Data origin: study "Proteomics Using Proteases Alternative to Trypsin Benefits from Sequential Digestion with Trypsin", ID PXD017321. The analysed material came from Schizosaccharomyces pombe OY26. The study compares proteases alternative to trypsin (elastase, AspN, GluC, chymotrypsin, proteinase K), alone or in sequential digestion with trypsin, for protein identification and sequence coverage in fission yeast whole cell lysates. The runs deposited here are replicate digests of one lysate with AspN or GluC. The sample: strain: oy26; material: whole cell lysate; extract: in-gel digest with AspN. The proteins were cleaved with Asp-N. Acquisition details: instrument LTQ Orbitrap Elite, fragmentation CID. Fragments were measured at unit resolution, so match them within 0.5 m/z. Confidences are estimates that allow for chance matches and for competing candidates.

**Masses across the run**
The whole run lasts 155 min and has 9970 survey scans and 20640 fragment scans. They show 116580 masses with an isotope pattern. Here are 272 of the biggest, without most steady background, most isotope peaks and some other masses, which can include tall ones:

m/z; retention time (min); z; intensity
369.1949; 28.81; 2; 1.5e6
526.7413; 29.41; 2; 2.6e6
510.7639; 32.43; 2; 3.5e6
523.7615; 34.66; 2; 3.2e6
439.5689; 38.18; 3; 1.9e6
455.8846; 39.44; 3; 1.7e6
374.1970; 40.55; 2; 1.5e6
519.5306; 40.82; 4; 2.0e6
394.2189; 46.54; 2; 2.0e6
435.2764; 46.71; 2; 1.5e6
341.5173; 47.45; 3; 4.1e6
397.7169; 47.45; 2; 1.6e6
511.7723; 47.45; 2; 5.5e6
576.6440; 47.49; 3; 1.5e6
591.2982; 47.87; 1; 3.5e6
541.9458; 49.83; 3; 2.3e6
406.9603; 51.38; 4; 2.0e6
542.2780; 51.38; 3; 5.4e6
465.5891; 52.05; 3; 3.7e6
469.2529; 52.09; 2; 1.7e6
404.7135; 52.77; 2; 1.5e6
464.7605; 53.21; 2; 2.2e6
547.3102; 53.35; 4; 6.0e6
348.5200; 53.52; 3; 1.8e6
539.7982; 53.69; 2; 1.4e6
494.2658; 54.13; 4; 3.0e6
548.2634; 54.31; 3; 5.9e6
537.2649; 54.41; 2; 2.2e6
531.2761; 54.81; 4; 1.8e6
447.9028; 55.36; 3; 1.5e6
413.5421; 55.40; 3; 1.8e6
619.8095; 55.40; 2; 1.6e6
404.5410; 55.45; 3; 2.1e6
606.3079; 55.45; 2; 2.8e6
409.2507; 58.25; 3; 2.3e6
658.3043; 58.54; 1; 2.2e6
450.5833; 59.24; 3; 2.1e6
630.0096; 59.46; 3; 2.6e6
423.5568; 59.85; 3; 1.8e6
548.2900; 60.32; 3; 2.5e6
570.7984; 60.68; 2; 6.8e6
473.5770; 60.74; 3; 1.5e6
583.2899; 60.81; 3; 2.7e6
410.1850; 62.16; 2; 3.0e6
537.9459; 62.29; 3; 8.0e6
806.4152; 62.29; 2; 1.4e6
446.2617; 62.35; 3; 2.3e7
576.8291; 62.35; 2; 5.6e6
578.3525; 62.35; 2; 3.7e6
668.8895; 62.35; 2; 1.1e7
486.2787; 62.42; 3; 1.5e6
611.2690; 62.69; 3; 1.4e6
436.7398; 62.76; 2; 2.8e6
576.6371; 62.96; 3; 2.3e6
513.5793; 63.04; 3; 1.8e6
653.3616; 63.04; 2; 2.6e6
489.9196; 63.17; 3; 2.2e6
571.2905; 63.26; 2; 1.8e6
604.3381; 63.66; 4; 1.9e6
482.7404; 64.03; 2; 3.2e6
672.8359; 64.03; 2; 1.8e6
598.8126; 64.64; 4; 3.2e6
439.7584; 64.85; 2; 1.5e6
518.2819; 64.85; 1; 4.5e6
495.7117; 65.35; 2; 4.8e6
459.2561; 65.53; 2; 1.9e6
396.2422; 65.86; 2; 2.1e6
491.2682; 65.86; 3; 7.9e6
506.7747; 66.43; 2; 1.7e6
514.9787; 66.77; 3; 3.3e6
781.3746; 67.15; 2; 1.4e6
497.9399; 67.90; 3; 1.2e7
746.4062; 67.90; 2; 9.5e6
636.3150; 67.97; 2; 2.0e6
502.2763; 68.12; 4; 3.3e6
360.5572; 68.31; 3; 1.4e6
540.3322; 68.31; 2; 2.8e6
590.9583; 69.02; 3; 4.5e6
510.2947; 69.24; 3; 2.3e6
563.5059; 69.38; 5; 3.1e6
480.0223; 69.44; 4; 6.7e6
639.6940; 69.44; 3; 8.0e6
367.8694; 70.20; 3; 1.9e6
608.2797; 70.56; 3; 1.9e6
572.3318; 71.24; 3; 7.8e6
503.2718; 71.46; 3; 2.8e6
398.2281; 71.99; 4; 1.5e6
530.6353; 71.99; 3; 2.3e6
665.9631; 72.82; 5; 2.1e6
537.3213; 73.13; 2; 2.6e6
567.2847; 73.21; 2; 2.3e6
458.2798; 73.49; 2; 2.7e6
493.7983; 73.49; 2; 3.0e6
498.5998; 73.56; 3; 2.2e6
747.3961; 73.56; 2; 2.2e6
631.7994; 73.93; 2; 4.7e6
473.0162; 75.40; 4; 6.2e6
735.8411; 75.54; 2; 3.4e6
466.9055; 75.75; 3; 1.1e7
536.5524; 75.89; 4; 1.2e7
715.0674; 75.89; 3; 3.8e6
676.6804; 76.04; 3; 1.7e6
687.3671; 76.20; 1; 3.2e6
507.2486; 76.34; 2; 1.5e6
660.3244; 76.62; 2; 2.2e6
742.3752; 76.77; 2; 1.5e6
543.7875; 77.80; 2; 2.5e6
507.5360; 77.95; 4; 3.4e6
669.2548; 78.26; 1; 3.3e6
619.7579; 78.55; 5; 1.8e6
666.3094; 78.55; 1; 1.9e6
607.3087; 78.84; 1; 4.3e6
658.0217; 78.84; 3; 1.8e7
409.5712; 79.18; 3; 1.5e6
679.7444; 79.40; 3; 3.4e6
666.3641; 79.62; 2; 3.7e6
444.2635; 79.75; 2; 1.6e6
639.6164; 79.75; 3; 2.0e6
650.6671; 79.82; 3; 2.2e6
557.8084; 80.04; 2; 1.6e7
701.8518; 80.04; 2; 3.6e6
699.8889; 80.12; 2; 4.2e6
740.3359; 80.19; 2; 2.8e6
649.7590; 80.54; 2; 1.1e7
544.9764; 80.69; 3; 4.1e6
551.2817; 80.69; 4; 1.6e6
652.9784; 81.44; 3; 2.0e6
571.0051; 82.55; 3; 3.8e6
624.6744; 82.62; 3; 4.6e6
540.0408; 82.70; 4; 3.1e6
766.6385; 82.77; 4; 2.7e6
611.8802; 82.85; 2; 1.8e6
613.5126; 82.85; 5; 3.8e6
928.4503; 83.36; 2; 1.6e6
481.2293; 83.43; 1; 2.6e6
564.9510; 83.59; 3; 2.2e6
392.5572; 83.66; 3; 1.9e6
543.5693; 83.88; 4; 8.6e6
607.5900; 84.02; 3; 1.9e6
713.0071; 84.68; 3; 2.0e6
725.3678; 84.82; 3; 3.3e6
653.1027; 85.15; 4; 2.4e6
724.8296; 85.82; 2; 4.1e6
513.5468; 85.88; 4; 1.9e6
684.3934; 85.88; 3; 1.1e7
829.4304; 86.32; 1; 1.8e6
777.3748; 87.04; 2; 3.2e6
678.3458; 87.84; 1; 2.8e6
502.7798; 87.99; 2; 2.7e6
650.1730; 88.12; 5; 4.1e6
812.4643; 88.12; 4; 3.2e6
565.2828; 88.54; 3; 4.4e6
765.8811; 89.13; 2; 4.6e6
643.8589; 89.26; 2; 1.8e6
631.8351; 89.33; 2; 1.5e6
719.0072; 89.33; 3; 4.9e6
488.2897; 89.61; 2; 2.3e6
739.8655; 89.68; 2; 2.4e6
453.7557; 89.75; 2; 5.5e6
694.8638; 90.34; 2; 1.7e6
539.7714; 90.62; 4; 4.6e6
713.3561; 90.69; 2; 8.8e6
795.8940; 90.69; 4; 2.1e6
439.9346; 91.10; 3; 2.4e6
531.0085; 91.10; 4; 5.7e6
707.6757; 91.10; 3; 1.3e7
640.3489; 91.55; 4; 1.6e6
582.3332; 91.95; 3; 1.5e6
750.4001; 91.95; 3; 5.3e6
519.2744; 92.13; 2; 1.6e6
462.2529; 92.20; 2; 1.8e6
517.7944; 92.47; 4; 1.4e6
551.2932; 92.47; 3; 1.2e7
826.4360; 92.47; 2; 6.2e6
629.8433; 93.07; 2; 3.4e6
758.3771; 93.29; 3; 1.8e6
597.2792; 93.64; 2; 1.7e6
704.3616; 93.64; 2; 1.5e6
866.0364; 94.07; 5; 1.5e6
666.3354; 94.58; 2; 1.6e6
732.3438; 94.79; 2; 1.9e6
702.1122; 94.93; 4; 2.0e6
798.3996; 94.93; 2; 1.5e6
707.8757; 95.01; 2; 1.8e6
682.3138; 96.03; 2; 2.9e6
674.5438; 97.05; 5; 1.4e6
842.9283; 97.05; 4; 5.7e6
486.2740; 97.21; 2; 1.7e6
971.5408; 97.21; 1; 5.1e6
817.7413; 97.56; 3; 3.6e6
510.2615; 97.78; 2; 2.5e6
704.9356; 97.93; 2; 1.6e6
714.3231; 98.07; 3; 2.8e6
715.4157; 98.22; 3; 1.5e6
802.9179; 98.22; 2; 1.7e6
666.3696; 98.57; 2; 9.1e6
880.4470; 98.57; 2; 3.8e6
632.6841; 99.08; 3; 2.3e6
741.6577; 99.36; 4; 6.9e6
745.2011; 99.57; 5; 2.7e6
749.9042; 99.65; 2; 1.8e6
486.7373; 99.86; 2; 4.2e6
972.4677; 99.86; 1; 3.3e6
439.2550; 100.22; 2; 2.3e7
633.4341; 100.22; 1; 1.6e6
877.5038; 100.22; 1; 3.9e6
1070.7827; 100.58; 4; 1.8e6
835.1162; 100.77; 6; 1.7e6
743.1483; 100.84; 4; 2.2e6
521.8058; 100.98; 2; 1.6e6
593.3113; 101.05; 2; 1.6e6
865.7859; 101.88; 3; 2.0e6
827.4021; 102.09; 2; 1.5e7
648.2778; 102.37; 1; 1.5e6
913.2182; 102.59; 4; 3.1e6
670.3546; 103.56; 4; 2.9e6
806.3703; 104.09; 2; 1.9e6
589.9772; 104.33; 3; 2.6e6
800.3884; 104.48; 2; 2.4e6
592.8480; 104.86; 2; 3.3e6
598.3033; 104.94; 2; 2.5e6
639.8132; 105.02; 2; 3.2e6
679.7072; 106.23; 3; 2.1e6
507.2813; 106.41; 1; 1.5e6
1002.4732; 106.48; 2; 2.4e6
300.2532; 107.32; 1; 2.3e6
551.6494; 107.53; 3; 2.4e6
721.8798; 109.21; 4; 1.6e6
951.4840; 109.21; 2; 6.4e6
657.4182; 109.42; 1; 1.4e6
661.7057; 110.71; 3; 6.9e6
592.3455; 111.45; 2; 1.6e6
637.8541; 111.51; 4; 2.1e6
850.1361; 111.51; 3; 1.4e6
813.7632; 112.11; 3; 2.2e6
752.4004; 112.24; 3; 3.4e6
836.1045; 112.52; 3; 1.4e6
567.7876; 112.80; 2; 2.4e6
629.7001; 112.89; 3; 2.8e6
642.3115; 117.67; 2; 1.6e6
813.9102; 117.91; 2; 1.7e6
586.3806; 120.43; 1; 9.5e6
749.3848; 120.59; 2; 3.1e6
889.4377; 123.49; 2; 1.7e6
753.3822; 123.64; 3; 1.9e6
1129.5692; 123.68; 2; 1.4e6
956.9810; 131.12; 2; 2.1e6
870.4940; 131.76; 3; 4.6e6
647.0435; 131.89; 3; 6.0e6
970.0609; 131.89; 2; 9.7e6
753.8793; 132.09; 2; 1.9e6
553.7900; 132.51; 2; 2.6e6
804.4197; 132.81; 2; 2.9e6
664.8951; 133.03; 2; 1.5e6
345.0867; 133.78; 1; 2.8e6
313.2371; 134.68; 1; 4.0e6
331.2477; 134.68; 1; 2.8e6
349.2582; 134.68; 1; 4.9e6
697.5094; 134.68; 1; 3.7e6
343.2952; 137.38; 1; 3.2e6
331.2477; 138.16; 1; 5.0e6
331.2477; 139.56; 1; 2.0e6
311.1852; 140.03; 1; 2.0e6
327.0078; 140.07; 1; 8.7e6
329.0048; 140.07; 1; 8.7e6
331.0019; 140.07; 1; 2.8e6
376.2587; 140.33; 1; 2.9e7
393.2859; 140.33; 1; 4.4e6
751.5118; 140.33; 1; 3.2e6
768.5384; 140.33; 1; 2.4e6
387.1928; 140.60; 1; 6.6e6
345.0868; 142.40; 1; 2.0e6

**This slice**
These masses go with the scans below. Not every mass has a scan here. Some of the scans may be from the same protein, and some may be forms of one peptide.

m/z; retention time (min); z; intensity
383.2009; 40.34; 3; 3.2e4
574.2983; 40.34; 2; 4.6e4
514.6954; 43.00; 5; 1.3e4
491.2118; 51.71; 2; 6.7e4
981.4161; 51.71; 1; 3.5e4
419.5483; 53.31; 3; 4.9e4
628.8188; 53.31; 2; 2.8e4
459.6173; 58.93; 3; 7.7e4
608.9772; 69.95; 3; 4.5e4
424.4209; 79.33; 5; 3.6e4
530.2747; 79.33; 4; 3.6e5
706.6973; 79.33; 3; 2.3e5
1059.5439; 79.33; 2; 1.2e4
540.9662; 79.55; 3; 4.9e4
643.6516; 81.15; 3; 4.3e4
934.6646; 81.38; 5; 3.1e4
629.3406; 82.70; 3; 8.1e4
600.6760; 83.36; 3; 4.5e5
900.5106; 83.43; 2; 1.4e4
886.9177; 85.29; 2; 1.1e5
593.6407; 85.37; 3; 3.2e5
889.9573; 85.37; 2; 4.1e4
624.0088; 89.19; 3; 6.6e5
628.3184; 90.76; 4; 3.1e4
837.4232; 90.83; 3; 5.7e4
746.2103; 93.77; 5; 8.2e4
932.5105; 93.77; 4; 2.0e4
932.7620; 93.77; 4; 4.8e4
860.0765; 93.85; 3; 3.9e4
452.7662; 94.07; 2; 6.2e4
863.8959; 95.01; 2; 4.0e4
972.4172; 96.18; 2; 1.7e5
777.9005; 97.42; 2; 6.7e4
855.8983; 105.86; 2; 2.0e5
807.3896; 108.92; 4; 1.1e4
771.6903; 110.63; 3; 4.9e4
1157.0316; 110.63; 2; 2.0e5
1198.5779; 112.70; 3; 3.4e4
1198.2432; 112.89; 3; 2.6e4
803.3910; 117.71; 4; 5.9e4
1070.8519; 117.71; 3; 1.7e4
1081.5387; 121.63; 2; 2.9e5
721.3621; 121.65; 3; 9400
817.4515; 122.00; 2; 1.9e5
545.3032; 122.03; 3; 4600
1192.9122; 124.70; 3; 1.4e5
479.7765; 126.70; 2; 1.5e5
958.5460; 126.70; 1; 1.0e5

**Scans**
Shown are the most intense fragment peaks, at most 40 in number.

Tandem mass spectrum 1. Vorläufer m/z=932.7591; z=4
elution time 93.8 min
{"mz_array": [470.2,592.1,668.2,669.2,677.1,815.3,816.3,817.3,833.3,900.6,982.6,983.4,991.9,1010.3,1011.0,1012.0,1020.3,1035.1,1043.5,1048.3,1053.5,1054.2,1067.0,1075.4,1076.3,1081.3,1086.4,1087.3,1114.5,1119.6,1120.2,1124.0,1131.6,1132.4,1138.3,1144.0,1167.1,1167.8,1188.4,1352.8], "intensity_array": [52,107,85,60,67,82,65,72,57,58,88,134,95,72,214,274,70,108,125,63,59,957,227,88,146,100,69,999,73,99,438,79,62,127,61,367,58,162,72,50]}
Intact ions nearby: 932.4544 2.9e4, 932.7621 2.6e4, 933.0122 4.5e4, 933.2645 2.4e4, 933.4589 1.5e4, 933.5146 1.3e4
What each peak is: b5 (470.2), b12 2+ (592.1), b14 2+ (677.1), y15 2+ (833.3), y18 2+ (982.6), y28 3+ (991.9), y19 2+ (1011.0), y20 2+ (1075.4), b32 3+ (1076.3), y32 3+ (1119.6), y34 3+ (1167.1), y22 2+ (1188.4), b14 (1352.8)
Best hit: DLAAVVGEDVGRVAILQGPMAAKHSTKVNEPAKELL isolated at M+1
Match confidence: toss-up
Next best: DLAAVVGEDVGRVAILQ[Deamidated]GPMAAKHSTKVNEPAKELL (long shot); DLAAVVGEDVGRVAILQGPMAAKHSTKVN[Deamidated]EPAKELL (long shot)
From: Fatty acid synthase subunit beta (fas1, Q9UUG0), if the peptide is right

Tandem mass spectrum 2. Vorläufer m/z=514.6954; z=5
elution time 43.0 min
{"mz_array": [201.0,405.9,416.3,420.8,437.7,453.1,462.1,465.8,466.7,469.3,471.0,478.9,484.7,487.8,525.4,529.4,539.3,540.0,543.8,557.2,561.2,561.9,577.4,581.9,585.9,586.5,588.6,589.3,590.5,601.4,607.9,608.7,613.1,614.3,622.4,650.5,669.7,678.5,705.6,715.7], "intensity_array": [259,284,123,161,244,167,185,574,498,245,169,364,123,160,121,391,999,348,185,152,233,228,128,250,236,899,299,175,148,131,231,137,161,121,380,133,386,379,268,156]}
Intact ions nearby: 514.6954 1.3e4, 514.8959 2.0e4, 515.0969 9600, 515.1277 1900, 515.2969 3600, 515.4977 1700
What each peak is: y3 (416.3), y9 2+ (465.8), y10 2+ (539.3), y5 (601.4), y11 2+ (607.9), b11-H2O 2+ (613.1), b12 2+ (678.5)
Best hit: DIVKHNPHSITIHFGGSKGKKIR
Match confidence: very likely
From: Fatty acid synthase subunit beta (fas1, Q9UUG0)

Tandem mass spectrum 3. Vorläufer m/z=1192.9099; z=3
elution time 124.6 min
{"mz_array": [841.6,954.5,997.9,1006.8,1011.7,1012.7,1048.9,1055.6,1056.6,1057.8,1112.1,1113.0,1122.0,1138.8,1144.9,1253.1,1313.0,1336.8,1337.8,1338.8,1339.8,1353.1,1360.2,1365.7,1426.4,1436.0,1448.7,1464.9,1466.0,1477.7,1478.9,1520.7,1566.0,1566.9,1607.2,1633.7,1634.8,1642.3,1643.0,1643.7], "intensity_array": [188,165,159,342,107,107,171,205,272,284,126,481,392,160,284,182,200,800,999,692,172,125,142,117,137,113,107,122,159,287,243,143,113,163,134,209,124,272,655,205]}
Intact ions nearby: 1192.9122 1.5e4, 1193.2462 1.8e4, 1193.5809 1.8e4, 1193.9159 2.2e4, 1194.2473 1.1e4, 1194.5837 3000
What each peak is: y8 (954.5), b19 2+ (1006.8), y9 (1055.6), b21-H2O 2+ (1112.1), y12 (1336.8), y25 2+ (1353.1), y13 (1464.9), b14 (1477.7), b14 13C (1478.9), y28 2+ (1520.7)
Best hit: DSTSFSFTHPSGLLSATQFTQPALTLMEKSAFE
Match confidence: very likely
From: Fatty acid synthase subunit beta (fas1, Q9UUG0)

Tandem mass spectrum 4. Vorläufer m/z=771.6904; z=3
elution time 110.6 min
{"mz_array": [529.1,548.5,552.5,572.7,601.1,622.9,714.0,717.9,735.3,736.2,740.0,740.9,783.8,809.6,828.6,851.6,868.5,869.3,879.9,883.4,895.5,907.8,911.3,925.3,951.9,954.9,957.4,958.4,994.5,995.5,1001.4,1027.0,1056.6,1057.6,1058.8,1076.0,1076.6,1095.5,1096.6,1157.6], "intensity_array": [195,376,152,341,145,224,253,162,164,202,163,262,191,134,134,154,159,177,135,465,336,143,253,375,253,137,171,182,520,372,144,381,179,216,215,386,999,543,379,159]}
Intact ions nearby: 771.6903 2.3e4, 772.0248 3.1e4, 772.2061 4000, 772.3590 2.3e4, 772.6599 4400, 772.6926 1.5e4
What each peak is: y8 (809.6), b8 (895.5), b9 (994.5), b9 13C (995.5), b19 2+ (1027.0), b20 2+ (1076.0), b10 (1095.5), b10 13C (1096.6)
Best hit: DEGYSPVFVTPPTNSPYAEVSG
Match confidence: toss-up
From: Fatty acid synthase subunit beta (fas1, Q9UUG0), if the peptide is right

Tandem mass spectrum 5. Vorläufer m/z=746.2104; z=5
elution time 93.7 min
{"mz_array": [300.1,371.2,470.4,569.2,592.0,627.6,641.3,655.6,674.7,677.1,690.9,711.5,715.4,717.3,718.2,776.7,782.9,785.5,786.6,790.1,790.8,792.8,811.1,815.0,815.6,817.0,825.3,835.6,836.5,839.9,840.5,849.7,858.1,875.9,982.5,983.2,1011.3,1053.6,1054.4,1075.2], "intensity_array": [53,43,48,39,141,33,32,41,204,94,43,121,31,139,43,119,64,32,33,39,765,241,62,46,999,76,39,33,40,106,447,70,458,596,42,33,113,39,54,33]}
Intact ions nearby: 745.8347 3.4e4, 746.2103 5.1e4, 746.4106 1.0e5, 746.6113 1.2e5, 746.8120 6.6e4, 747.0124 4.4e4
What each peak is: b3 (300.1), b4 (371.2), b5 (470.4), b6 (569.2), b12 2+ (592.0), b13 2+ (641.3), y19 3+ (674.7), b14 2+ (677.1), y20-H2O 3+ or y20-NH3 3+ (711.5), y20 3+ (717.3), b16 2+ (790.1), y22 3+ (792.8), y18 2+ (982.5), y19 2+ (1011.3), y20 2+ (1075.2)
Best hit: DLAAVVGEDVGRVAILQGPMAAKHSTKVNEPAKELL
Match confidence: very likely
From: Fatty acid synthase subunit beta (fas1, Q9UUG0)

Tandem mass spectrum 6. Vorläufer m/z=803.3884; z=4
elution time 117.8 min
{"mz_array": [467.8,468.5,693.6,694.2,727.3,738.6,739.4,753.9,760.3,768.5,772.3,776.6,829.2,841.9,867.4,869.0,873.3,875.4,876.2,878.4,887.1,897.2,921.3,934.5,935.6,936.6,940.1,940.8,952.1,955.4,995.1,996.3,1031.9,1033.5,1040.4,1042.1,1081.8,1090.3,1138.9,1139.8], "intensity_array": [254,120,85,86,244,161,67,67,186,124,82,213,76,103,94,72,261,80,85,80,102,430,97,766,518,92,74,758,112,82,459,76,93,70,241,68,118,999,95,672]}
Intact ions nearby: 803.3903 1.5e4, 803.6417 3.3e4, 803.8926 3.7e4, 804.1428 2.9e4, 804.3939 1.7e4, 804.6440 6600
What each peak is: y8 2+ (467.8), y6 (738.6), y6 13C (739.4), y22 3+ (829.2), y16 2+ (875.4), y8 (934.5), y8 13C (935.6), y17 2+ (940.8), y9 (1033.5), b18 2+ (1040.4), b20 2+ (1138.9)
Best hit: DNYMAMAYEKLMEDGTSKVVPVFETITK
Match confidence: very likely
From: Fatty acid synthase subunit beta (fas1, Q9UUG0)

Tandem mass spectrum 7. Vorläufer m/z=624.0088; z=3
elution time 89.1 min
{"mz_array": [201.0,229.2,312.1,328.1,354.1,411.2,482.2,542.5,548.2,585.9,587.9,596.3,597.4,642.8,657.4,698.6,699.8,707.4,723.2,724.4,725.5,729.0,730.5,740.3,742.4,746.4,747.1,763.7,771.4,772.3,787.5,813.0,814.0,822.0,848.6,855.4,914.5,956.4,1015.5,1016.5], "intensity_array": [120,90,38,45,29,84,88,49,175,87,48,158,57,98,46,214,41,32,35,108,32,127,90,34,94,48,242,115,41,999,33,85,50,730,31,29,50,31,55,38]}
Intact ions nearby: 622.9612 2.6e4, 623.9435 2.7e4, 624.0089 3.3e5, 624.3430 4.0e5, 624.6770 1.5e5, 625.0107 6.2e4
What each peak is: a2 (201.0), b2 (229.2), y2 (312.1), b3 (328.1), y3 (411.2), y4 (482.2), y14 3+ (548.2), y15 3+ (585.9), y5 (596.3), y5 13C (597.4), y12 2+ (698.6), y6-NH3 (707.4), y6 (724.4), y6 13C (725.5), b13 2+ (730.5), y13 2+ (772.3), b15 2+ (848.6), y7 (855.4), b8 (914.5), y8 (956.4), b9 (1015.5), b9 13C (1016.5)
Best hit: DLVFLRGLTMQNAVHR
Match confidence: near certain
From: Fatty acid synthase subunit beta (fas1, Q9UUG0)

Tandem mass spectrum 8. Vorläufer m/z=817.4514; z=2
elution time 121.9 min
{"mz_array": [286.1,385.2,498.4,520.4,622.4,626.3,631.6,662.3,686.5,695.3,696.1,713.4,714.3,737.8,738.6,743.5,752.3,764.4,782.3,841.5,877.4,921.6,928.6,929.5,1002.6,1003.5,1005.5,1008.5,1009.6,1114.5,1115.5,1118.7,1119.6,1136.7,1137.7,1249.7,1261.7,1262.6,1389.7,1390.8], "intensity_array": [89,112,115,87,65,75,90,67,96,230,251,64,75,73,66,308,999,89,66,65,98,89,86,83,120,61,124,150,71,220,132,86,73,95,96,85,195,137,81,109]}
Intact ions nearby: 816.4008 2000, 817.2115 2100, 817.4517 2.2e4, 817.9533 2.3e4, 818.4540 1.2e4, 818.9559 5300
What each peak is: b3 (286.1), b4 (385.2), b5 (498.4), y4 (520.4), b11-H2O 2+ (622.4), b6 (626.3), b11 2+ (631.6), b7-H2O or b12 2+ (695.3), b7 (713.4), b13 2+ (752.3), b8 (841.5), y7 (921.6), b9 (928.6), y8 (1008.5), y8 13C (1009.6), b10 (1114.5), b10 13C (1115.5), y9-H2O (1118.7), y9 (1136.7), y10 (1249.7), b11 (1261.7), b11 13C (1262.6), b12 (1389.7)
Best hit: DVAVLQSKSWFQLL
Match confidence: near certain
From: Fatty acid synthase subunit beta (fas1, Q9UUG0)

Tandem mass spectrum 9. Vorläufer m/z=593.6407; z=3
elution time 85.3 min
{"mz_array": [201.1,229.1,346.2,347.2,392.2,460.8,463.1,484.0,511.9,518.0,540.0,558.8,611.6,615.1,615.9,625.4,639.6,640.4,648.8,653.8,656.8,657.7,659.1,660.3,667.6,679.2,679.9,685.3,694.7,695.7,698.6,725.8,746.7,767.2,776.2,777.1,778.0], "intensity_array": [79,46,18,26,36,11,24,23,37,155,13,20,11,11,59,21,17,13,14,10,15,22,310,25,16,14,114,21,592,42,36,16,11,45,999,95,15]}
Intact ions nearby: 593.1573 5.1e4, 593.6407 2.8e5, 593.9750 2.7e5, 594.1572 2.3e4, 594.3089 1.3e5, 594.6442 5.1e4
What each peak is: a2 (201.1), b2 (229.1), b3 (392.2), b4 (463.1), y14 3+ (518.0), y12 2+ (659.1), y13 2+ (694.7), y14 2+ (776.2)
Best hit: DLYASSPVARKIWDSA
Match confidence: very likely
From: Fatty acid synthase subunit beta (fas1, Q9UUG0)

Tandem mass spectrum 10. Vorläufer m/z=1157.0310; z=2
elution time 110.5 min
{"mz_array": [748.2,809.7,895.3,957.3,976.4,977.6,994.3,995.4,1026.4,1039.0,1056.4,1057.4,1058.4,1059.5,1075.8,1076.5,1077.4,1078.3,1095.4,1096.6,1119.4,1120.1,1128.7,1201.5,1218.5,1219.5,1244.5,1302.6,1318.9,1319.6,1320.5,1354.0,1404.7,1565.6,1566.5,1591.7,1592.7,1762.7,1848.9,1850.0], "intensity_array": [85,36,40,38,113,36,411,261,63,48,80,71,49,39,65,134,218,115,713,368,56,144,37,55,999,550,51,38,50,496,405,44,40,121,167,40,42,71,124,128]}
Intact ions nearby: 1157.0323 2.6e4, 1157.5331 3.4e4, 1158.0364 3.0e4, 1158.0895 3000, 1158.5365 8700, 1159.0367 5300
What each peak is: b7 (748.2), b8 (895.3), b9-H2O (976.4), b9 (994.3), b9 13C (995.4), b10-H2O (1077.4), b10-H2O 13C (1078.3), b10 (1095.4), b10 13C (1096.6), y12-NH3 (1201.5), y12 (1218.5), y12 13C (1219.5), y13-NH3 (1302.6), y13 (1319.6), y13 13C (1320.5), y15 (1565.6), b15 (1591.7), b15 13C (1592.7), y18 (1848.9), y18 13C (1850.0)
Best hit: DEGYSPVFVTPPTNSPYAEVSG
Match confidence: very likely
From: Fatty acid synthase subunit beta (fas1, Q9UUG0)

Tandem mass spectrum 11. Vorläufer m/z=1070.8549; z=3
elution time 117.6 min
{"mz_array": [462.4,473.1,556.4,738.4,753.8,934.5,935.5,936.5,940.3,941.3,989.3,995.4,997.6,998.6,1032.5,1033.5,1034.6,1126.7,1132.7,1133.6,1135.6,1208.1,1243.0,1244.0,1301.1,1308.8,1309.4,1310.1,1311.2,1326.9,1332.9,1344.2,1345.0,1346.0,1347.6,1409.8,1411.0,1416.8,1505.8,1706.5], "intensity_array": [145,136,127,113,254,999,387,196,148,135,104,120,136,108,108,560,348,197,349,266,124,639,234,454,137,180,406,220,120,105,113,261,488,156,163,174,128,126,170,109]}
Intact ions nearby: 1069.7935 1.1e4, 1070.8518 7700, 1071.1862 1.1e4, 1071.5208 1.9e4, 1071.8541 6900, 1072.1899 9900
The same neutral mass as scan 6, at another charge and at about the same time. Shared peaks include that scan's y6, y8 and y9.
What each peak is: y4 (462.4), y6 (738.4), y14 2+ or b20-H2O 3+ (753.8), y8 (934.5), y8 13C (935.5), y25 3+ (940.3), y18 2+ (997.6), y27 3+ (1032.5), y9 (1033.5), y9 13C (1034.6), y10 (1132.7), y10 13C (1133.6), y22 2+ (1243.0), y23 2+ (1308.8), y24 2+ (1344.2), y12 (1347.6), y25 2+ (1409.8), b25-H2O 2+ (1416.8), y14 (1505.8)
Best hit: DNYMAMAYEKLMEDGTSKVVPVFETITK
Match confidence: very likely
From: Fatty acid synthase subunit beta (fas1, Q9UUG0)

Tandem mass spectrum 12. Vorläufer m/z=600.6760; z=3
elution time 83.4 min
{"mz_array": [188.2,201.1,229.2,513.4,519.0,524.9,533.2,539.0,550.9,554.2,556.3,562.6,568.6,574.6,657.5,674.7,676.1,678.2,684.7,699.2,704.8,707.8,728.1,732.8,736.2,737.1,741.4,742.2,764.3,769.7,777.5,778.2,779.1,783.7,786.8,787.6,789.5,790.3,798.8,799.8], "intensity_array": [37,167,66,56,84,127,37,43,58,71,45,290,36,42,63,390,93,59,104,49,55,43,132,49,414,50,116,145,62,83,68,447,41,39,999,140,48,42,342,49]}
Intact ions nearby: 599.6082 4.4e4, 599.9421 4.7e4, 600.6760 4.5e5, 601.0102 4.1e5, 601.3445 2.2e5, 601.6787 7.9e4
What each peak is: a2 (201.1), b2 (229.2), y13-H2O 3+ or y13-NH3 3+ (519.0), y13 3+ (524.9), y14 3+ (562.6), y12 2+ (736.2), b13 2+ or b7-NH3 (741.4), y13 2+ (786.8), b14 2+ (798.8)
Best hit: DLTGSQRIKKILQNW
Match confidence: very likely
From: Fatty acid synthase subunit beta (fas1, Q9UUG0)

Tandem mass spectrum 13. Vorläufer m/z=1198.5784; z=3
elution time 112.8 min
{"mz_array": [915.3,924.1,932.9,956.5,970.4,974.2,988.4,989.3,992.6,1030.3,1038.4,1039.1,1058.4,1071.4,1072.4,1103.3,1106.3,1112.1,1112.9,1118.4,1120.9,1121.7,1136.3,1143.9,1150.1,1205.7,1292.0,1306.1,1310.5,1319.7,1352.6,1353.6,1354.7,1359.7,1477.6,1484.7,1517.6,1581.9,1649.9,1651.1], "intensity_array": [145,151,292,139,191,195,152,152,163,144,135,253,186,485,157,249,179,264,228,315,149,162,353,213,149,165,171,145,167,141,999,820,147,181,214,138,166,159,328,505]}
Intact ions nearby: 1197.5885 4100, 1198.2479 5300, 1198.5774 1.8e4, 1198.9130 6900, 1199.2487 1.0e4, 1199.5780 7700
What each peak is: b18 2+ (932.9), y8 (970.4), y19 2+ (1058.4), y9 (1071.4), y9 13C (1072.4), b21-H2O 2+ (1112.1), b21 2+ (1120.9), y24 2+ (1292.0), y12 (1352.6), y12 13C (1353.6), b26-H2O 2+ (1359.7), b14 (1477.6), y27 2+ (1484.7), y14 (1581.9), b31 2+ (1649.9)
Best hit: DSTSFSFTHPSGLLSATQFTQPALTLM[Oxidation]EKSAFE isolated at M+1
Match confidence: very likely
From: Fatty acid synthase subunit beta (fas1, Q9UUG0)

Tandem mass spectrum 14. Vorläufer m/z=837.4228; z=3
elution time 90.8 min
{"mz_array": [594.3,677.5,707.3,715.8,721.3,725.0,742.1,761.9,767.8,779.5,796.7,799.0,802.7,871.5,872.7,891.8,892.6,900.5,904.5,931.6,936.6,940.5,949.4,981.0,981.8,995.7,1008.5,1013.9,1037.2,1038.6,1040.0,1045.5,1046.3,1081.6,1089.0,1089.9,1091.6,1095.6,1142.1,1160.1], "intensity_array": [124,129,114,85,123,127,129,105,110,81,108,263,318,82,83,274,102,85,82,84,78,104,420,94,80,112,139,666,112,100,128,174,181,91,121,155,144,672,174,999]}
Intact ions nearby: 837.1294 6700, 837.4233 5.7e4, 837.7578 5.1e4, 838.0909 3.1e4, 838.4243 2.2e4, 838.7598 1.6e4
What each peak is: b12 2+ (677.5), b20 3+ (802.7), b8 (871.5), b15 2+ (891.8), b16 2+ (949.4), b17 2+ (1013.9), y19 2+ (1142.1), b19 2+ (1160.1)
Best hit: DLTGSQRIKKILQNWDEYESS
Match confidence: very likely
From: Fatty acid synthase subunit beta (fas1, Q9UUG0)

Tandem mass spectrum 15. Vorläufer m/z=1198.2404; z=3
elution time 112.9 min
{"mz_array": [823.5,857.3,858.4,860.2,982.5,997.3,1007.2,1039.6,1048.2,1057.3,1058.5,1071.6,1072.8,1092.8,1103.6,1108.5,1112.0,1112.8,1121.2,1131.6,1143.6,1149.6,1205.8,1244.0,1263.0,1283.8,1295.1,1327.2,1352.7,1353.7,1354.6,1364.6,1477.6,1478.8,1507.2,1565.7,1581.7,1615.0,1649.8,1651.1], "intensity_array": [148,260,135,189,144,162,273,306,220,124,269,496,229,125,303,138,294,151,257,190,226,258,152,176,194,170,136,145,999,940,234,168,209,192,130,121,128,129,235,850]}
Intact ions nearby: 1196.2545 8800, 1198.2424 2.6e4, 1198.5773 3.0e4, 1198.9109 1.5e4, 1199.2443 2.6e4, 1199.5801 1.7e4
Compared with scan 3, the neutral mass is about 15.99 Da heavier. Recurring here: scan 3's b14. Shifted by that mass: scan 3's y9 to 1071.6, y12 to 1352.7.
What each peak is: y7 (857.3), y7 13C (858.4), b17-H2O 2+ (860.2), b20-H2O 2+ (1048.2), b20 2+ (1057.3), y19 2+ (1058.5), y9 (1071.6), b21-H2O 2+ (1112.0), b21 2+ (1121.2), y23 2+ (1244.0), y12 (1352.7), y12 13C (1353.7), b13 (1364.6), b14 (1477.6), b28 2+ (1507.2), y14 (1581.7), b31 2+ (1649.8)
Best hit: DSTSFSFTHPSGLLSATQFTQPALTLM[Oxidation]EKSAFE
Match confidence: very likely
From: Fatty acid synthase subunit beta (fas1, Q9UUG0)

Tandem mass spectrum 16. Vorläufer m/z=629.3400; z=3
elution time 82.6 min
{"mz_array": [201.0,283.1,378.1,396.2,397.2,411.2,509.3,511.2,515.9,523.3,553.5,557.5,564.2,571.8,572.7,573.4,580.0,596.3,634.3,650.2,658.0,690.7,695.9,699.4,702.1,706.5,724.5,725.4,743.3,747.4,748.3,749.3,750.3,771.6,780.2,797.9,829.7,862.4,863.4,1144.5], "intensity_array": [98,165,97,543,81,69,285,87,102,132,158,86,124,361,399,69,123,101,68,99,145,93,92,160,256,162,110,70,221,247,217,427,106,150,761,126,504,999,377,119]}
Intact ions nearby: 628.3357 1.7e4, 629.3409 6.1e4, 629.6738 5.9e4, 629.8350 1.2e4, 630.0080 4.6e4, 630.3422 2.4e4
Compared with scan 7, the neutral mass is about 15.99 Da heavier. Recurring here: that scan's y3, y5 and y6. Moved by the same mass, divided by the ion's charge: scan 7's y12 2+ to 706.5, y13 2+ to 780.2, y14 3+ to 553.5.
What each peak is: a2 (201.0), y3 (411.2), y14 3+ (553.5), y10 2+ (571.8), y5 (596.3), y11 2+ (650.2), y12 2+ (706.5), y6 (724.5), y13 2+ (780.2), y14 2+ (829.7)
Best hit: DLVFLRGLTM[Oxidation]QNAVHR
Match confidence: near certain
From: Fatty acid synthase subunit beta (fas1, Q9UUG0)

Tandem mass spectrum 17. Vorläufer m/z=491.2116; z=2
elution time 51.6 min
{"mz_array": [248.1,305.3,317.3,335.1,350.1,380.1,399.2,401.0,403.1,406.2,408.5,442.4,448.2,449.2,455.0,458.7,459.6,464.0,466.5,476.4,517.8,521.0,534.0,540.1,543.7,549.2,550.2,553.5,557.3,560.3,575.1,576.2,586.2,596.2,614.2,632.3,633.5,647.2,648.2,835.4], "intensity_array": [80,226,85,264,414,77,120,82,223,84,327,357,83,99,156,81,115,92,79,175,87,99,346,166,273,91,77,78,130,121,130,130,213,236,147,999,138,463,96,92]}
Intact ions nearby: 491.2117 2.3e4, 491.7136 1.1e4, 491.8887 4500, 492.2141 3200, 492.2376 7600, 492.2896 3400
What each peak is: y2 (248.1), y3 (335.1), b3 (350.1), y4 (406.2), b5 (576.2), y6-H2O (614.2), y6 (632.3), b6 (647.2), b6 13C (648.2), b8 (835.4)
Best hit: DAYPEASTQ
Match confidence: near certain
From: Fatty acid synthase subunit beta (fas1, Q9UUG0)

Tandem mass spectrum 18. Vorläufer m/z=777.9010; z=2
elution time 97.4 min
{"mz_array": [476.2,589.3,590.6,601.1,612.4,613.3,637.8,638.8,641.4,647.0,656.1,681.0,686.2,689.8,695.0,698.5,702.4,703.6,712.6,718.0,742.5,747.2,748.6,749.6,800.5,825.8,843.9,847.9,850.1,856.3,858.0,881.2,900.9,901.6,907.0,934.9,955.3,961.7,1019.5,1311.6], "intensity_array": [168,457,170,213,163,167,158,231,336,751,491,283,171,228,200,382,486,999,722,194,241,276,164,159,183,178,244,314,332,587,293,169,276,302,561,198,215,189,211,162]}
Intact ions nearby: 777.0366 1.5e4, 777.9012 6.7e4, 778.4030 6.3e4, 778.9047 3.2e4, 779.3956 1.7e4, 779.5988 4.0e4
What each peak is: b10 2+ (612.4), a5 (613.3), b5 (641.4), b12 2+ (712.6), b6 (742.5), b7 (856.3), b8 (1019.5), y11 (1311.6)
Best hit: DKHFLTNYGFSII
Match confidence: near certain
From: Fatty acid synthase subunit beta (fas1, Q9UUG0)

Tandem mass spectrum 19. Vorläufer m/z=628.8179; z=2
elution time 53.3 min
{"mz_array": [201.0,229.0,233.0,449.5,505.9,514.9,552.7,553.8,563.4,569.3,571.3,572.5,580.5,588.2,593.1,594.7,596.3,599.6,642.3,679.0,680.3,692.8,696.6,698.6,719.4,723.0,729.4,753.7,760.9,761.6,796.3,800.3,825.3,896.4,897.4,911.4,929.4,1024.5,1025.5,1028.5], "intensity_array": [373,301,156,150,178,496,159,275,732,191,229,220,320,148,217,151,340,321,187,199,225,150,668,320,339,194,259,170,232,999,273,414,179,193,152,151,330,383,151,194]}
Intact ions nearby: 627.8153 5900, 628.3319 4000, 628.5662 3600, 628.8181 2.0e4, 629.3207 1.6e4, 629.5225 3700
What each peak is: a2 (201.0), b2 (229.0), y2 (233.0), y9-H2O 2+ (505.9), y9 2+ (514.9), b10 2+ (563.4), y5 (569.3), y10 2+ (571.3), y6 (729.4), y7 (800.3), b7 (825.3), b8 (896.4), y8-H2O (911.4), y8 (929.4), b9 (1024.5), b9 13C (1025.5), y9 (1028.5)
Best hit: DIVEAC[Carbamidomethyl]HAKTL
Match confidence: near certain
From: Fatty acid synthase subunit beta (fas1, Q9UUG0)

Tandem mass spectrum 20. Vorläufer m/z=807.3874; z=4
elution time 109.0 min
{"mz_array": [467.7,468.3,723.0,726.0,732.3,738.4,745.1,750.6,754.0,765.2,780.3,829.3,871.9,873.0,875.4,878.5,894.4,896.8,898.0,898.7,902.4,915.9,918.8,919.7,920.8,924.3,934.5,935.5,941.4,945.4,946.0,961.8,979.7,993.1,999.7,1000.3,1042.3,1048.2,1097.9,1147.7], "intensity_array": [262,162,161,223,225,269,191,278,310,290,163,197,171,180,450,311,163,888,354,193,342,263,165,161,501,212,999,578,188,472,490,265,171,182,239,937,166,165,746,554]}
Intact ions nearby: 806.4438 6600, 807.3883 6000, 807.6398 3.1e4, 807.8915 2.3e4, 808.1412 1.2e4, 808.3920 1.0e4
Against scan 6, this peptide measures about 16.00 Da heavier. Shared peaks include that scan's y6, y8 and y16 2+. Shifted by that mass, divided by the ion's charge: scan 6's b18 2+ to 1048.2.
What each peak is: b19 3+ (732.3), y6 (738.4), b20 3+ (765.2), b7-NH3 (780.3), y16 2+ (875.4), y23 3+ (878.5), y8 (934.5), y8 13C (935.5), b18 2+ (1048.2), b19 2+ (1097.9)
Best hit: DNYMAMAYEKLM[Oxidation]EDGTSKVVPVFETITK
Match confidence: toss-up
Next best: DNYMAM[Oxidation]AYEKLMEDGTSKVVPVFETITK (long shot); DNYM[Oxidation]AMAYEKLMEDGTSKVVPVFETITK (long shot)
The site of the modification is ambiguous.
From: Fatty acid synthase subunit beta (fas1, Q9UUG0)

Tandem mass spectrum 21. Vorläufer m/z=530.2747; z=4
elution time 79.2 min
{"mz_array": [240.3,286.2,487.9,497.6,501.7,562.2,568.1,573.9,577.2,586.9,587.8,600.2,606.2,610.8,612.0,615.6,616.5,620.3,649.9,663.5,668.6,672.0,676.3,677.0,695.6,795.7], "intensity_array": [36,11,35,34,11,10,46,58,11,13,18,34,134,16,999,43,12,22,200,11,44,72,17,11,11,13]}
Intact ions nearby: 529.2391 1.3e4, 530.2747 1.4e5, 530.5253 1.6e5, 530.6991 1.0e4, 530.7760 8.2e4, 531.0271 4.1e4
What each peak is: y15 3+ (612.0), y10 2+ (620.3)
Best hit: DGINETHIQHFIKKFYAG
Match confidence: very likely
From: Fatty acid synthase subunit beta (fas1, Q9UUG0)

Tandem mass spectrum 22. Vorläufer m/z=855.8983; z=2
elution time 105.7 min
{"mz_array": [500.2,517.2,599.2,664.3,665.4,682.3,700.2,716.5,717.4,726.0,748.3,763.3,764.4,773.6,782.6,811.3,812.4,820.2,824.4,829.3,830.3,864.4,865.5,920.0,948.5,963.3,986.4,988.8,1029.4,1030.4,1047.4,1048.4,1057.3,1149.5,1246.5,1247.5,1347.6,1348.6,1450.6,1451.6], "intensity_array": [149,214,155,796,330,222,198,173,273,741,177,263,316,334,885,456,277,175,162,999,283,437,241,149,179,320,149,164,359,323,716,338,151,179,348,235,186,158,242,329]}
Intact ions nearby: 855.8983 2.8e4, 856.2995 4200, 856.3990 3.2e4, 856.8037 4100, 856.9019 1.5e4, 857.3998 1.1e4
What each peak is: y6 (664.3), y6 13C (665.4), b7 (748.3), y7 (763.3), b8-H2O (829.3), b8-H2O 13C (830.3), y8 (864.4), y8 13C (865.5), b9 (948.5), y9 (963.3), b10-H2O (1029.4), b10 (1047.4), b10 13C (1048.4), y12 (1246.5), y12 13C (1247.5), y13 (1347.6), y13 13C (1348.6), b14 (1450.6)
Best hit: DTFTGPEVTVTGNMIE
Match confidence: very likely
From: Fatty acid synthase subunit beta (fas1, Q9UUG0)

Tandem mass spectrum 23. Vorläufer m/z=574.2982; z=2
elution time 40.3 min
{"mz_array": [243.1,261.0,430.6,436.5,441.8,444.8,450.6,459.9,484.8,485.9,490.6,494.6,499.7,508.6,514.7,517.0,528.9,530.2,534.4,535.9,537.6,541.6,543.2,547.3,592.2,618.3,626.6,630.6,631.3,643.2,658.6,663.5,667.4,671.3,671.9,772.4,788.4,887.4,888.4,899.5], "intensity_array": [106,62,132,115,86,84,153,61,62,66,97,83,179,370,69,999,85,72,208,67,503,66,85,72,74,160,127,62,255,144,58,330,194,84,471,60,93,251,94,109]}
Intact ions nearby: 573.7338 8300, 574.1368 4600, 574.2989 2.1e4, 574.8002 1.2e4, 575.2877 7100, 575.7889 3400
What each peak is: y2-H2O (243.1), y2 (261.0), b9 2+ (508.6), y9 2+ (517.0), y5 (530.2), b5 (618.3), b7 (788.4), b8 (887.4), b8 13C (888.4)
Best hit: DMRSKGLVQN
Match confidence: near certain
From: Fatty acid synthase subunit beta (fas1, Q9UUG0)

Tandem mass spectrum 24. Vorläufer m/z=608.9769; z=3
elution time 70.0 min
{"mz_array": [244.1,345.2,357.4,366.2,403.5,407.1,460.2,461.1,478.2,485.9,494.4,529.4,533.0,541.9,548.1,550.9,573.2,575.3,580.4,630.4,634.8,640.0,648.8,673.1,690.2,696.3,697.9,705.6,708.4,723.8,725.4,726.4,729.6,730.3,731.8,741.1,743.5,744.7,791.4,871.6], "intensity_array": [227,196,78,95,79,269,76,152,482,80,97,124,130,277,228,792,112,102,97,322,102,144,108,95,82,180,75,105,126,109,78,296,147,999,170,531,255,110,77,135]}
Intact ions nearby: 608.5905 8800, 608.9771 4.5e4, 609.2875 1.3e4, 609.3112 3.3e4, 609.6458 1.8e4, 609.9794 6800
What each peak is: y2 (244.1), y3 (345.2), b8 2+ or b4-H2O (478.2), y5 (529.4), y6 (630.4), b11-H2O 2+ (640.0), b11 2+ (648.8), b12-H2O 2+ (696.3), b12 2+ (705.6), b6-H2O (708.4), y7-H2O (725.4), b6 (726.4), y13 2+ (729.6), b13 2+ (741.1), y7 (743.5), y7 13C (744.7), b14 2+ (791.4), y8 (871.6)
Best hit: EHTQETPMQLTLATPK
Match confidence: near certain
From: Fatty acid synthase subunit beta (fas1, Q9UUG0)

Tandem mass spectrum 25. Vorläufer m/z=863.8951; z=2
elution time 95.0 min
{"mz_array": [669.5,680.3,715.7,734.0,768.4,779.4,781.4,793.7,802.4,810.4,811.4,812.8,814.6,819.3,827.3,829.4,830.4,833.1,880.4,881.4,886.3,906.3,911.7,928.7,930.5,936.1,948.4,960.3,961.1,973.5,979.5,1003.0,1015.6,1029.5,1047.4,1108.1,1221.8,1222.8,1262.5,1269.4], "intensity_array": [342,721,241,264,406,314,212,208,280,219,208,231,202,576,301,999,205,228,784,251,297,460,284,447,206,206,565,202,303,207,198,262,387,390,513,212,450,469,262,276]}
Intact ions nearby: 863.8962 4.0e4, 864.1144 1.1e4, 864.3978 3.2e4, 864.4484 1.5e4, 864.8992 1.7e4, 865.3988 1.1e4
Against scan 22, this peptide measures about 15.99 Da heavier. Shared peaks include that scan's b9 and b10. Shifted by that mass: scan 22's y6 to 680.3, y7 to 779.4, y8 to 880.4, y9 to 979.5, y12 to 1262.5.
What each peak is: y6 (680.3), y7 (779.4), b8-H2O (829.4), b8-H2O 13C (830.4), y8 (880.4), y8 13C (881.4), b9-H2O (930.5), b9 (948.4), y9 (979.5), b10-H2O (1029.5), b10 (1047.4), y12 (1262.5)
Best hit: DTFTGPEVTVTGNM[Oxidation]IE
Match confidence: very likely
From: Fatty acid synthase subunit beta (fas1, Q9UUG0)

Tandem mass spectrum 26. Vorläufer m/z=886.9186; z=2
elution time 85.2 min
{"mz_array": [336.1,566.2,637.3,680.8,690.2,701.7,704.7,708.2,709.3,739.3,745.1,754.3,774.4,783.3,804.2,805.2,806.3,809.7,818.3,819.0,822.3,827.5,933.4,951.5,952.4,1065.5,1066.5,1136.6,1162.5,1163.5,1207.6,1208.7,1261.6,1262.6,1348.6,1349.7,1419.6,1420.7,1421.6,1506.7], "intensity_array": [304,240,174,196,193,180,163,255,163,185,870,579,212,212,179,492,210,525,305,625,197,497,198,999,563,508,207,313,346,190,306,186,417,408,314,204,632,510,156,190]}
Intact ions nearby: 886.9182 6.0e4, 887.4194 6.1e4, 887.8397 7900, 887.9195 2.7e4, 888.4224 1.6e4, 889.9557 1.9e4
What each peak is: b3 (336.1), b5 (566.2), b6 (637.3), b7-H2O (690.2), b7 (708.2), b8-H2O (804.2), b8 (822.3), b16 2+ (827.5), y9-H2O (933.4), y9 (951.5), y9 13C (952.4), y10 (1065.5), y10 13C (1066.5), y11 (1136.6), b11 (1162.5), b11 13C (1163.5), y12 (1207.6), y12 13C (1208.7), b12 (1261.6), b12 13C (1262.6), b13 (1348.6), b13 13C (1349.7), b14 (1419.6), b14 13C (1420.7), b15 (1506.7)
Best hit: DYGMVAANPSRVSASFT
Match confidence: near certain
From: Fatty acid synthase subunit beta (fas1, Q9UUG0)

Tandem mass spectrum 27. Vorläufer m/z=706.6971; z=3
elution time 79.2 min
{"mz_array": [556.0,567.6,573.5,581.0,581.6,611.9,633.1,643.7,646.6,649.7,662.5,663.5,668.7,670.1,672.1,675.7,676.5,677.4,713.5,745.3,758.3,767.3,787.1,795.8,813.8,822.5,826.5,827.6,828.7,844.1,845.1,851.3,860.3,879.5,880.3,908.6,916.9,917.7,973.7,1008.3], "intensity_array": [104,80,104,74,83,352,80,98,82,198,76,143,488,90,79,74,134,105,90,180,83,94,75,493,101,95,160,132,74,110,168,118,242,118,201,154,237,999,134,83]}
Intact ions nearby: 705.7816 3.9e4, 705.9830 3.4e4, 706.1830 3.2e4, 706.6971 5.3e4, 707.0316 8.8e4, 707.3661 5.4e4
What each peak is: y9 2+ (556.0), b10 2+ (573.5), y15 3+ (611.9), y17 3+ (668.7), y11 2+ (676.5), y6 (713.5), y12 2+ (745.3), b7 or b13 2+ (767.3), y13 2+ (795.8), y7 (826.5), y14 2+ (860.3), b8 (880.3), y15 2+ (916.9), y8 or y16 2+ (973.7), b9 (1008.3)
Best hit: DGINETHIQHFIKKFYAG
Match confidence: near certain
From: Fatty acid synthase subunit beta (fas1, Q9UUG0)

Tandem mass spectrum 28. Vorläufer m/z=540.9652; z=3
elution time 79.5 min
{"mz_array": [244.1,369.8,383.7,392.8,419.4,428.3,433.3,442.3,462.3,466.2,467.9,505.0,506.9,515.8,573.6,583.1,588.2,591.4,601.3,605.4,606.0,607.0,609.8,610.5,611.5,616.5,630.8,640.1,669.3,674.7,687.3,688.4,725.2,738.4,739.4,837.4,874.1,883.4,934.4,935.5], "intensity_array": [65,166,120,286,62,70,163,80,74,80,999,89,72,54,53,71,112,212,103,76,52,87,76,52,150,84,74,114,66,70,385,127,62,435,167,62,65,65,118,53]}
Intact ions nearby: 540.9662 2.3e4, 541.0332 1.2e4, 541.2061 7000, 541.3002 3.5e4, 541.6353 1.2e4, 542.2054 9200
Against scan 6, this peptide measures about 1589.65 Da lighter. Shared peaks include scan 6's y6, y8 and y8 2+.
What each peak is: y6 2+ (369.8), b8-H2O 2+ (383.7), b8 2+ (392.8), y7 2+ (419.4), b9-H2O 2+ (433.3), b9 2+ (442.3), y4 (462.3), y8 2+ (467.9), b10-H2O 2+ (506.9), b10 2+ (515.8), b6 (588.2), y5 (591.4), b7-H2O (669.3), y12 2+ (674.7), b7 or b13 2+ (687.3), y13 2+ (725.2), y6 (738.4), y6 13C (739.4), y7 (837.4), b9 (883.4), y8 (934.4), y8 13C (935.5)
Best hit: DGTSKVVPVFETITK
Match confidence: near certain
From: Fatty acid synthase subunit beta (fas1, Q9UUG0)

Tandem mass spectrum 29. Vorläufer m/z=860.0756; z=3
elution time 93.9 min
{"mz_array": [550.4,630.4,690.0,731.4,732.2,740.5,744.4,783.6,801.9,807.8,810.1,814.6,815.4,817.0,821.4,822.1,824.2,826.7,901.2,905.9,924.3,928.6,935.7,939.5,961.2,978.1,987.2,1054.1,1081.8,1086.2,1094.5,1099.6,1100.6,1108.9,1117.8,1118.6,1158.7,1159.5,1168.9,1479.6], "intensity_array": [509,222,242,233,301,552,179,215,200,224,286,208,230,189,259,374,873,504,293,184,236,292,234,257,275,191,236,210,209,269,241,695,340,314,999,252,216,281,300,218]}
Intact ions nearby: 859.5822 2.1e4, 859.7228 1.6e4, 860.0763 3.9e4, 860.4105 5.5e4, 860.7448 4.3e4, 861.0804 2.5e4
Compared with scan 24, the neutral mass is about 753.30 Da heavier. Recurring here: that scan's y6. Moved by the same mass, divided by the ion's charge: that scan's b6 to 1479.6 (b12 here), b13 2+ to 1117.8 (b19 2+ here).
What each peak is: y10 2+ (550.4), y6 (630.4), b11 2+ (690.0), b12-H2O 2+ (731.4), b12 2+ (740.5), y21 3+ (822.1), y10-H2O or b18 2+ (1081.8), y19 2+ (1094.5), y10 (1099.6), y10 13C (1100.6), b19 2+ (1117.8), y20 2+ (1158.7), b12 (1479.6)
Best hit: DFENTFEHTQETPMQLTLATPK
Match confidence: very likely
From: Fatty acid synthase subunit beta (fas1, Q9UUG0)

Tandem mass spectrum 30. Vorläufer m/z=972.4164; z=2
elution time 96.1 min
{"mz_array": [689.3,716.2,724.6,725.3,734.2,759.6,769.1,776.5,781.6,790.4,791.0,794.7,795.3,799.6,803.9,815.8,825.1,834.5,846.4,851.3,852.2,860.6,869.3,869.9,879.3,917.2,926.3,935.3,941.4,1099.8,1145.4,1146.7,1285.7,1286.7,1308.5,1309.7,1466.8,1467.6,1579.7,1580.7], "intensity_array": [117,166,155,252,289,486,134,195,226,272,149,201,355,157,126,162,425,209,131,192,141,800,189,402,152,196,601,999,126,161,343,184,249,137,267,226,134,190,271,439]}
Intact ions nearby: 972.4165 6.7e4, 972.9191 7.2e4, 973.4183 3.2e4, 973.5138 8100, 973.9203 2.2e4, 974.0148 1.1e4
What each peak is: b7 (759.6), b15 2+ or y16-H2O 2+ (790.4), y16 2+ or y8 (799.6), b8 (846.4), b18 2+ (935.3), b9-H2O (941.4), b11 (1145.4), b12 (1308.5), b14 (1466.8), b15 (1579.7)
Best hit: DC[Carbamidomethyl]AFAGHSLGEYSALSAMG
Match confidence: near certain
From: Fatty acid synthase subunit beta (fas1, Q9UUG0)

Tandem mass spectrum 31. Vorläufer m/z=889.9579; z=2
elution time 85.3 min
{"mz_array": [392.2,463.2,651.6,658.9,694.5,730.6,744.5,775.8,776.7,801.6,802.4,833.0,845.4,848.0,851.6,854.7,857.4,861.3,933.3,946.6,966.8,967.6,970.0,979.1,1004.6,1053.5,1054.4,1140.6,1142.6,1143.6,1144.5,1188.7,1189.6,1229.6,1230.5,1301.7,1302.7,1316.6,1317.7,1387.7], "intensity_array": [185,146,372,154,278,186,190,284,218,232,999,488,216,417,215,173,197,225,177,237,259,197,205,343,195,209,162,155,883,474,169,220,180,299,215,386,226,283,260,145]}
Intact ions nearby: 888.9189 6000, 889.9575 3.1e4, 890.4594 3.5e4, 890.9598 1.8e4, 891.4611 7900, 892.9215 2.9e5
The same neutral mass as scan 9, in a different charge state and at about the same time. The peaks in common include that scan's b3, b4, y12 2+ and y13 2+.
What each peak is: b3 (392.2), b4 (463.2), b12 2+ (651.6), y12 2+ (658.9), y13 2+ (694.5), b13 2+ (744.5), b15 2+ (845.4), y7-H2O (857.4), y8 (946.6), y10 (1142.6), y10 13C (1143.6), b11 (1188.7), b11 13C (1189.6), y11 (1229.6), y11 13C (1230.5), b12 (1301.7), b12 13C (1302.7), y12 (1316.6), y12 13C (1317.7), y13 (1387.7)
Best hit: DLYASSPVARKIWDSA
Match confidence: near certain
From: Fatty acid synthase subunit beta (fas1, Q9UUG0)

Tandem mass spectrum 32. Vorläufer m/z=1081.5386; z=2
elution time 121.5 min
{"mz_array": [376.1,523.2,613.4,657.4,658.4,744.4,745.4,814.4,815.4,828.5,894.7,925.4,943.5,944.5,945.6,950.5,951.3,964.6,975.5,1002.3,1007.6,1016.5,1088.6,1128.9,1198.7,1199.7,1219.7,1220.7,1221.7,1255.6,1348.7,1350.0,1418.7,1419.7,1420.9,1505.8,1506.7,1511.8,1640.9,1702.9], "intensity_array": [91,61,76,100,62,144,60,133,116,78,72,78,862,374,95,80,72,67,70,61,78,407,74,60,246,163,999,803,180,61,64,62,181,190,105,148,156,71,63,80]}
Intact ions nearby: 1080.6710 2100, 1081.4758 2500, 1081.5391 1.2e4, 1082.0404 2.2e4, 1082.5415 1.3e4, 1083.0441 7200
What each peak is: b3 (376.1), b4 (523.2), y6 (657.4), y7 (744.4), y7 13C (745.4), b6 (814.4), b7-H2O (925.4), b7 (943.5), b7 13C (944.5), y17 2+ or b17-H2O 2+ (950.5), y9 (964.6), b18 2+ (1016.5), b10 (1198.7), b10 13C (1199.7), y12 (1219.7), y12 13C (1220.7), b11 (1255.6), y13 (1348.7), b12 (1418.7), b12 13C (1419.7), b13 (1505.8), b13 13C (1506.7), y14 (1511.8)
Best hit: DFLFKYEPSAGYSPVSEIL
Match confidence: near certain
From: Fatty acid synthase subunit beta (fas1, Q9UUG0)

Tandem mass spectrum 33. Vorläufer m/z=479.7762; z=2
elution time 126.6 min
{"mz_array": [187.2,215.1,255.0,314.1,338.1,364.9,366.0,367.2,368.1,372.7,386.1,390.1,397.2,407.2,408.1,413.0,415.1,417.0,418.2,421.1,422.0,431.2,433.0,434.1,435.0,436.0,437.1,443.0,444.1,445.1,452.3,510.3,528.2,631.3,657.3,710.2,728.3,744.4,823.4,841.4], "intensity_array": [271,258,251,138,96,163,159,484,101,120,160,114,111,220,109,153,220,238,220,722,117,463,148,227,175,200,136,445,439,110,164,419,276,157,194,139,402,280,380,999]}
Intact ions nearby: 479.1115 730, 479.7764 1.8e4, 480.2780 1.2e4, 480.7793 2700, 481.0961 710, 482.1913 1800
What each peak is: a2 (187.2), b2 (215.1), b4-H2O (397.2), b4 (415.1), y4 (431.2), b5-H2O (510.3), b5 (528.2), y6 (631.3), b6 (657.3), b7-H2O (710.2), b7 (728.3), y7 (744.4), b8-H2O (823.4), b8 (841.4)
Best hit: DVLSIEALV
Match confidence: near certain
From: Fatty acid synthase subunit beta (fas1, Q9UUG0)

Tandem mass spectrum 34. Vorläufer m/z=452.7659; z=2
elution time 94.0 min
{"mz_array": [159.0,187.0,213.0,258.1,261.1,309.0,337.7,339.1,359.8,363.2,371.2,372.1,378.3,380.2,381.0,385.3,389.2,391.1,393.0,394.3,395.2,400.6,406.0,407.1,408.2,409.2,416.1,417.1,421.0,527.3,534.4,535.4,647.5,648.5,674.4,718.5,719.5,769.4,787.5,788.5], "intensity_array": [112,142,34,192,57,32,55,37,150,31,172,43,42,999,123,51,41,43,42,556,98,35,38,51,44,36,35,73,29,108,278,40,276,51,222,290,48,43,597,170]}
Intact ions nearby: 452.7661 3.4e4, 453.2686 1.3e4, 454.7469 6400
What each peak is: a2 (159.0), b2 (187.0), b3 (258.1), y6 2+ (359.8), b4 (371.2), b4 13C (372.1), y3 (378.3), b7 2+ (394.3), b5 (527.3), y4 (534.4), y4 13C (535.4), y5 (647.5), y5 13C (648.5), b6 (674.4), y6 (718.5), y6 13C (719.5), b7-H2O (769.4), b7 (787.5), b7 13C (788.5)
Best hit: DAALRFIV
Match confidence: near certain
From: Fatty acid synthase subunit beta (fas1, Q9UUG0)

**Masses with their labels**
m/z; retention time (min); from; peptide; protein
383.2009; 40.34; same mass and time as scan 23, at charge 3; DMRSKGLVQN; fas1
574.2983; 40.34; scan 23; DMRSKGLVQN; fas1
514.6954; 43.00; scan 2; DIVKHNPHSITIHFGGSKGKKIR; fas1
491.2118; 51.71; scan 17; DAYPEASTQ; fas1
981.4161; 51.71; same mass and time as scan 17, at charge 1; DAYPEASTQ; fas1
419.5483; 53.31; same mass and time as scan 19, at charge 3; DIVEAC[Carbamidomethyl]HAKTL; fas1
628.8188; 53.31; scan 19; DIVEAC[Carbamidomethyl]HAKTL; fas1
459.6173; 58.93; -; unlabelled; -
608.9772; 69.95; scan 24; EHTQETPMQLTLATPK; fas1
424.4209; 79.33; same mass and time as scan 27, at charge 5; DGINETHIQHFIKKFYAG; fas1
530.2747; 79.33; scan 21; DGINETHIQHFIKKFYAG; fas1
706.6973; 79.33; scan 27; DGINETHIQHFIKKFYAG; fas1
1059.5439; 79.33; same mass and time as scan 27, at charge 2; DGINETHIQHFIKKFYAG; fas1
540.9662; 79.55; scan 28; DGTSKVVPVFETITK; fas1
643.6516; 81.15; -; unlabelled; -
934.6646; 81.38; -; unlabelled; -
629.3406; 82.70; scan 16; DLVFLRGLTM[Oxidation]QNAVHR; fas1
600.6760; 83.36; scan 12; DLTGSQRIKKILQNW; fas1
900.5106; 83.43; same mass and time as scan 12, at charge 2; DLTGSQRIKKILQNW; fas1
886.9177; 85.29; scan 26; DYGMVAANPSRVSASFT; fas1
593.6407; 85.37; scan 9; DLYASSPVARKIWDSA; fas1
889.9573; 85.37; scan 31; DLYASSPVARKIWDSA; fas1
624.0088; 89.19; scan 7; DLVFLRGLTMQNAVHR; fas1
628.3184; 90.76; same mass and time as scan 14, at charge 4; DLTGSQRIKKILQNWDEYESS; fas1
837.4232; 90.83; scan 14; DLTGSQRIKKILQNWDEYESS; fas1
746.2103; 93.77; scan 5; DLAAVVGEDVGRVAILQGPMAAKHSTKVNEPAKELL; fas1
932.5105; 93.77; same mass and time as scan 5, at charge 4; DLAAVVGEDVGRVAILQGPMAAKHSTKVNEPAKELL; fas1
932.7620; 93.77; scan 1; DLAAVVGEDVGRVAILQGPMAAKHSTKVNEPAKELL isolated at M+1 (only a guess); fas1, if the peptide is right
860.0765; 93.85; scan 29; DFENTFEHTQETPMQLTLATPK; fas1
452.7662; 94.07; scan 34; DAALRFIV; fas1
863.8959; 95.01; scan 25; DTFTGPEVTVTGNM[Oxidation]IE; fas1
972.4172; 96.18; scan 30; DC[Carbamidomethyl]AFAGHSLGEYSALSAMG; fas1
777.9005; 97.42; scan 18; DKHFLTNYGFSII; fas1
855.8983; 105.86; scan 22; DTFTGPEVTVTGNMIE; fas1
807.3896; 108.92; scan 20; DNYMAMAYEKLM[Oxidation]EDGTSKVVPVFETITK (site uncertain); fas1
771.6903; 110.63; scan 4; DEGYSPVFVTPPTNSPYAEVSG (uncertain); fas1, if the peptide is right
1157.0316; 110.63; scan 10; DEGYSPVFVTPPTNSPYAEVSG; fas1
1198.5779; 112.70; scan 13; DSTSFSFTHPSGLLSATQFTQPALTLM[Oxidation]EKSAFE isolated at M+1; fas1
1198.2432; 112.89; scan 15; DSTSFSFTHPSGLLSATQFTQPALTLM[Oxidation]EKSAFE; fas1
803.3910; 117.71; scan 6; DNYMAMAYEKLMEDGTSKVVPVFETITK; fas1
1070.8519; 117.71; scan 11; DNYMAMAYEKLMEDGTSKVVPVFETITK; fas1
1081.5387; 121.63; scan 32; DFLFKYEPSAGYSPVSEIL; fas1
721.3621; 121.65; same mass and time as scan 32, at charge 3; DFLFKYEPSAGYSPVSEIL; fas1
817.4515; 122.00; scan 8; DVAVLQSKSWFQLL; fas1
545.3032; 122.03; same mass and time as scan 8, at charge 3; DVAVLQSKSWFQLL; fas1
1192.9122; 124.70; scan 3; DSTSFSFTHPSGLLSATQFTQPALTLMEKSAFE; fas1
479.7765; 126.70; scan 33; DVLSIEALV; fas1
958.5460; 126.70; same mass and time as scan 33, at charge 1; DVLSIEALV; fas1

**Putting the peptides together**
- Scans 2, 3, 5, 6, 7, 8, 9, 10, 11, 12, 13, 14, 15, 16, 17, 18, 19, 20, 21, 22, 23, 24, 25, 26, 27, 28, 29, 30, 31, 32, 33 and 34: 24 peptides of Fatty acid synthase subunit beta (fas1, Q9UUG0). These scans cover residues 987-995, 1041-1094, 1245-1263, 1292-1307, 1426-1461, 1553-1574, 1698-1864, 1871-1895, 1962-1972 and 2053-2073 of its 2073 residues. Scans 1 and 4 may belong here too.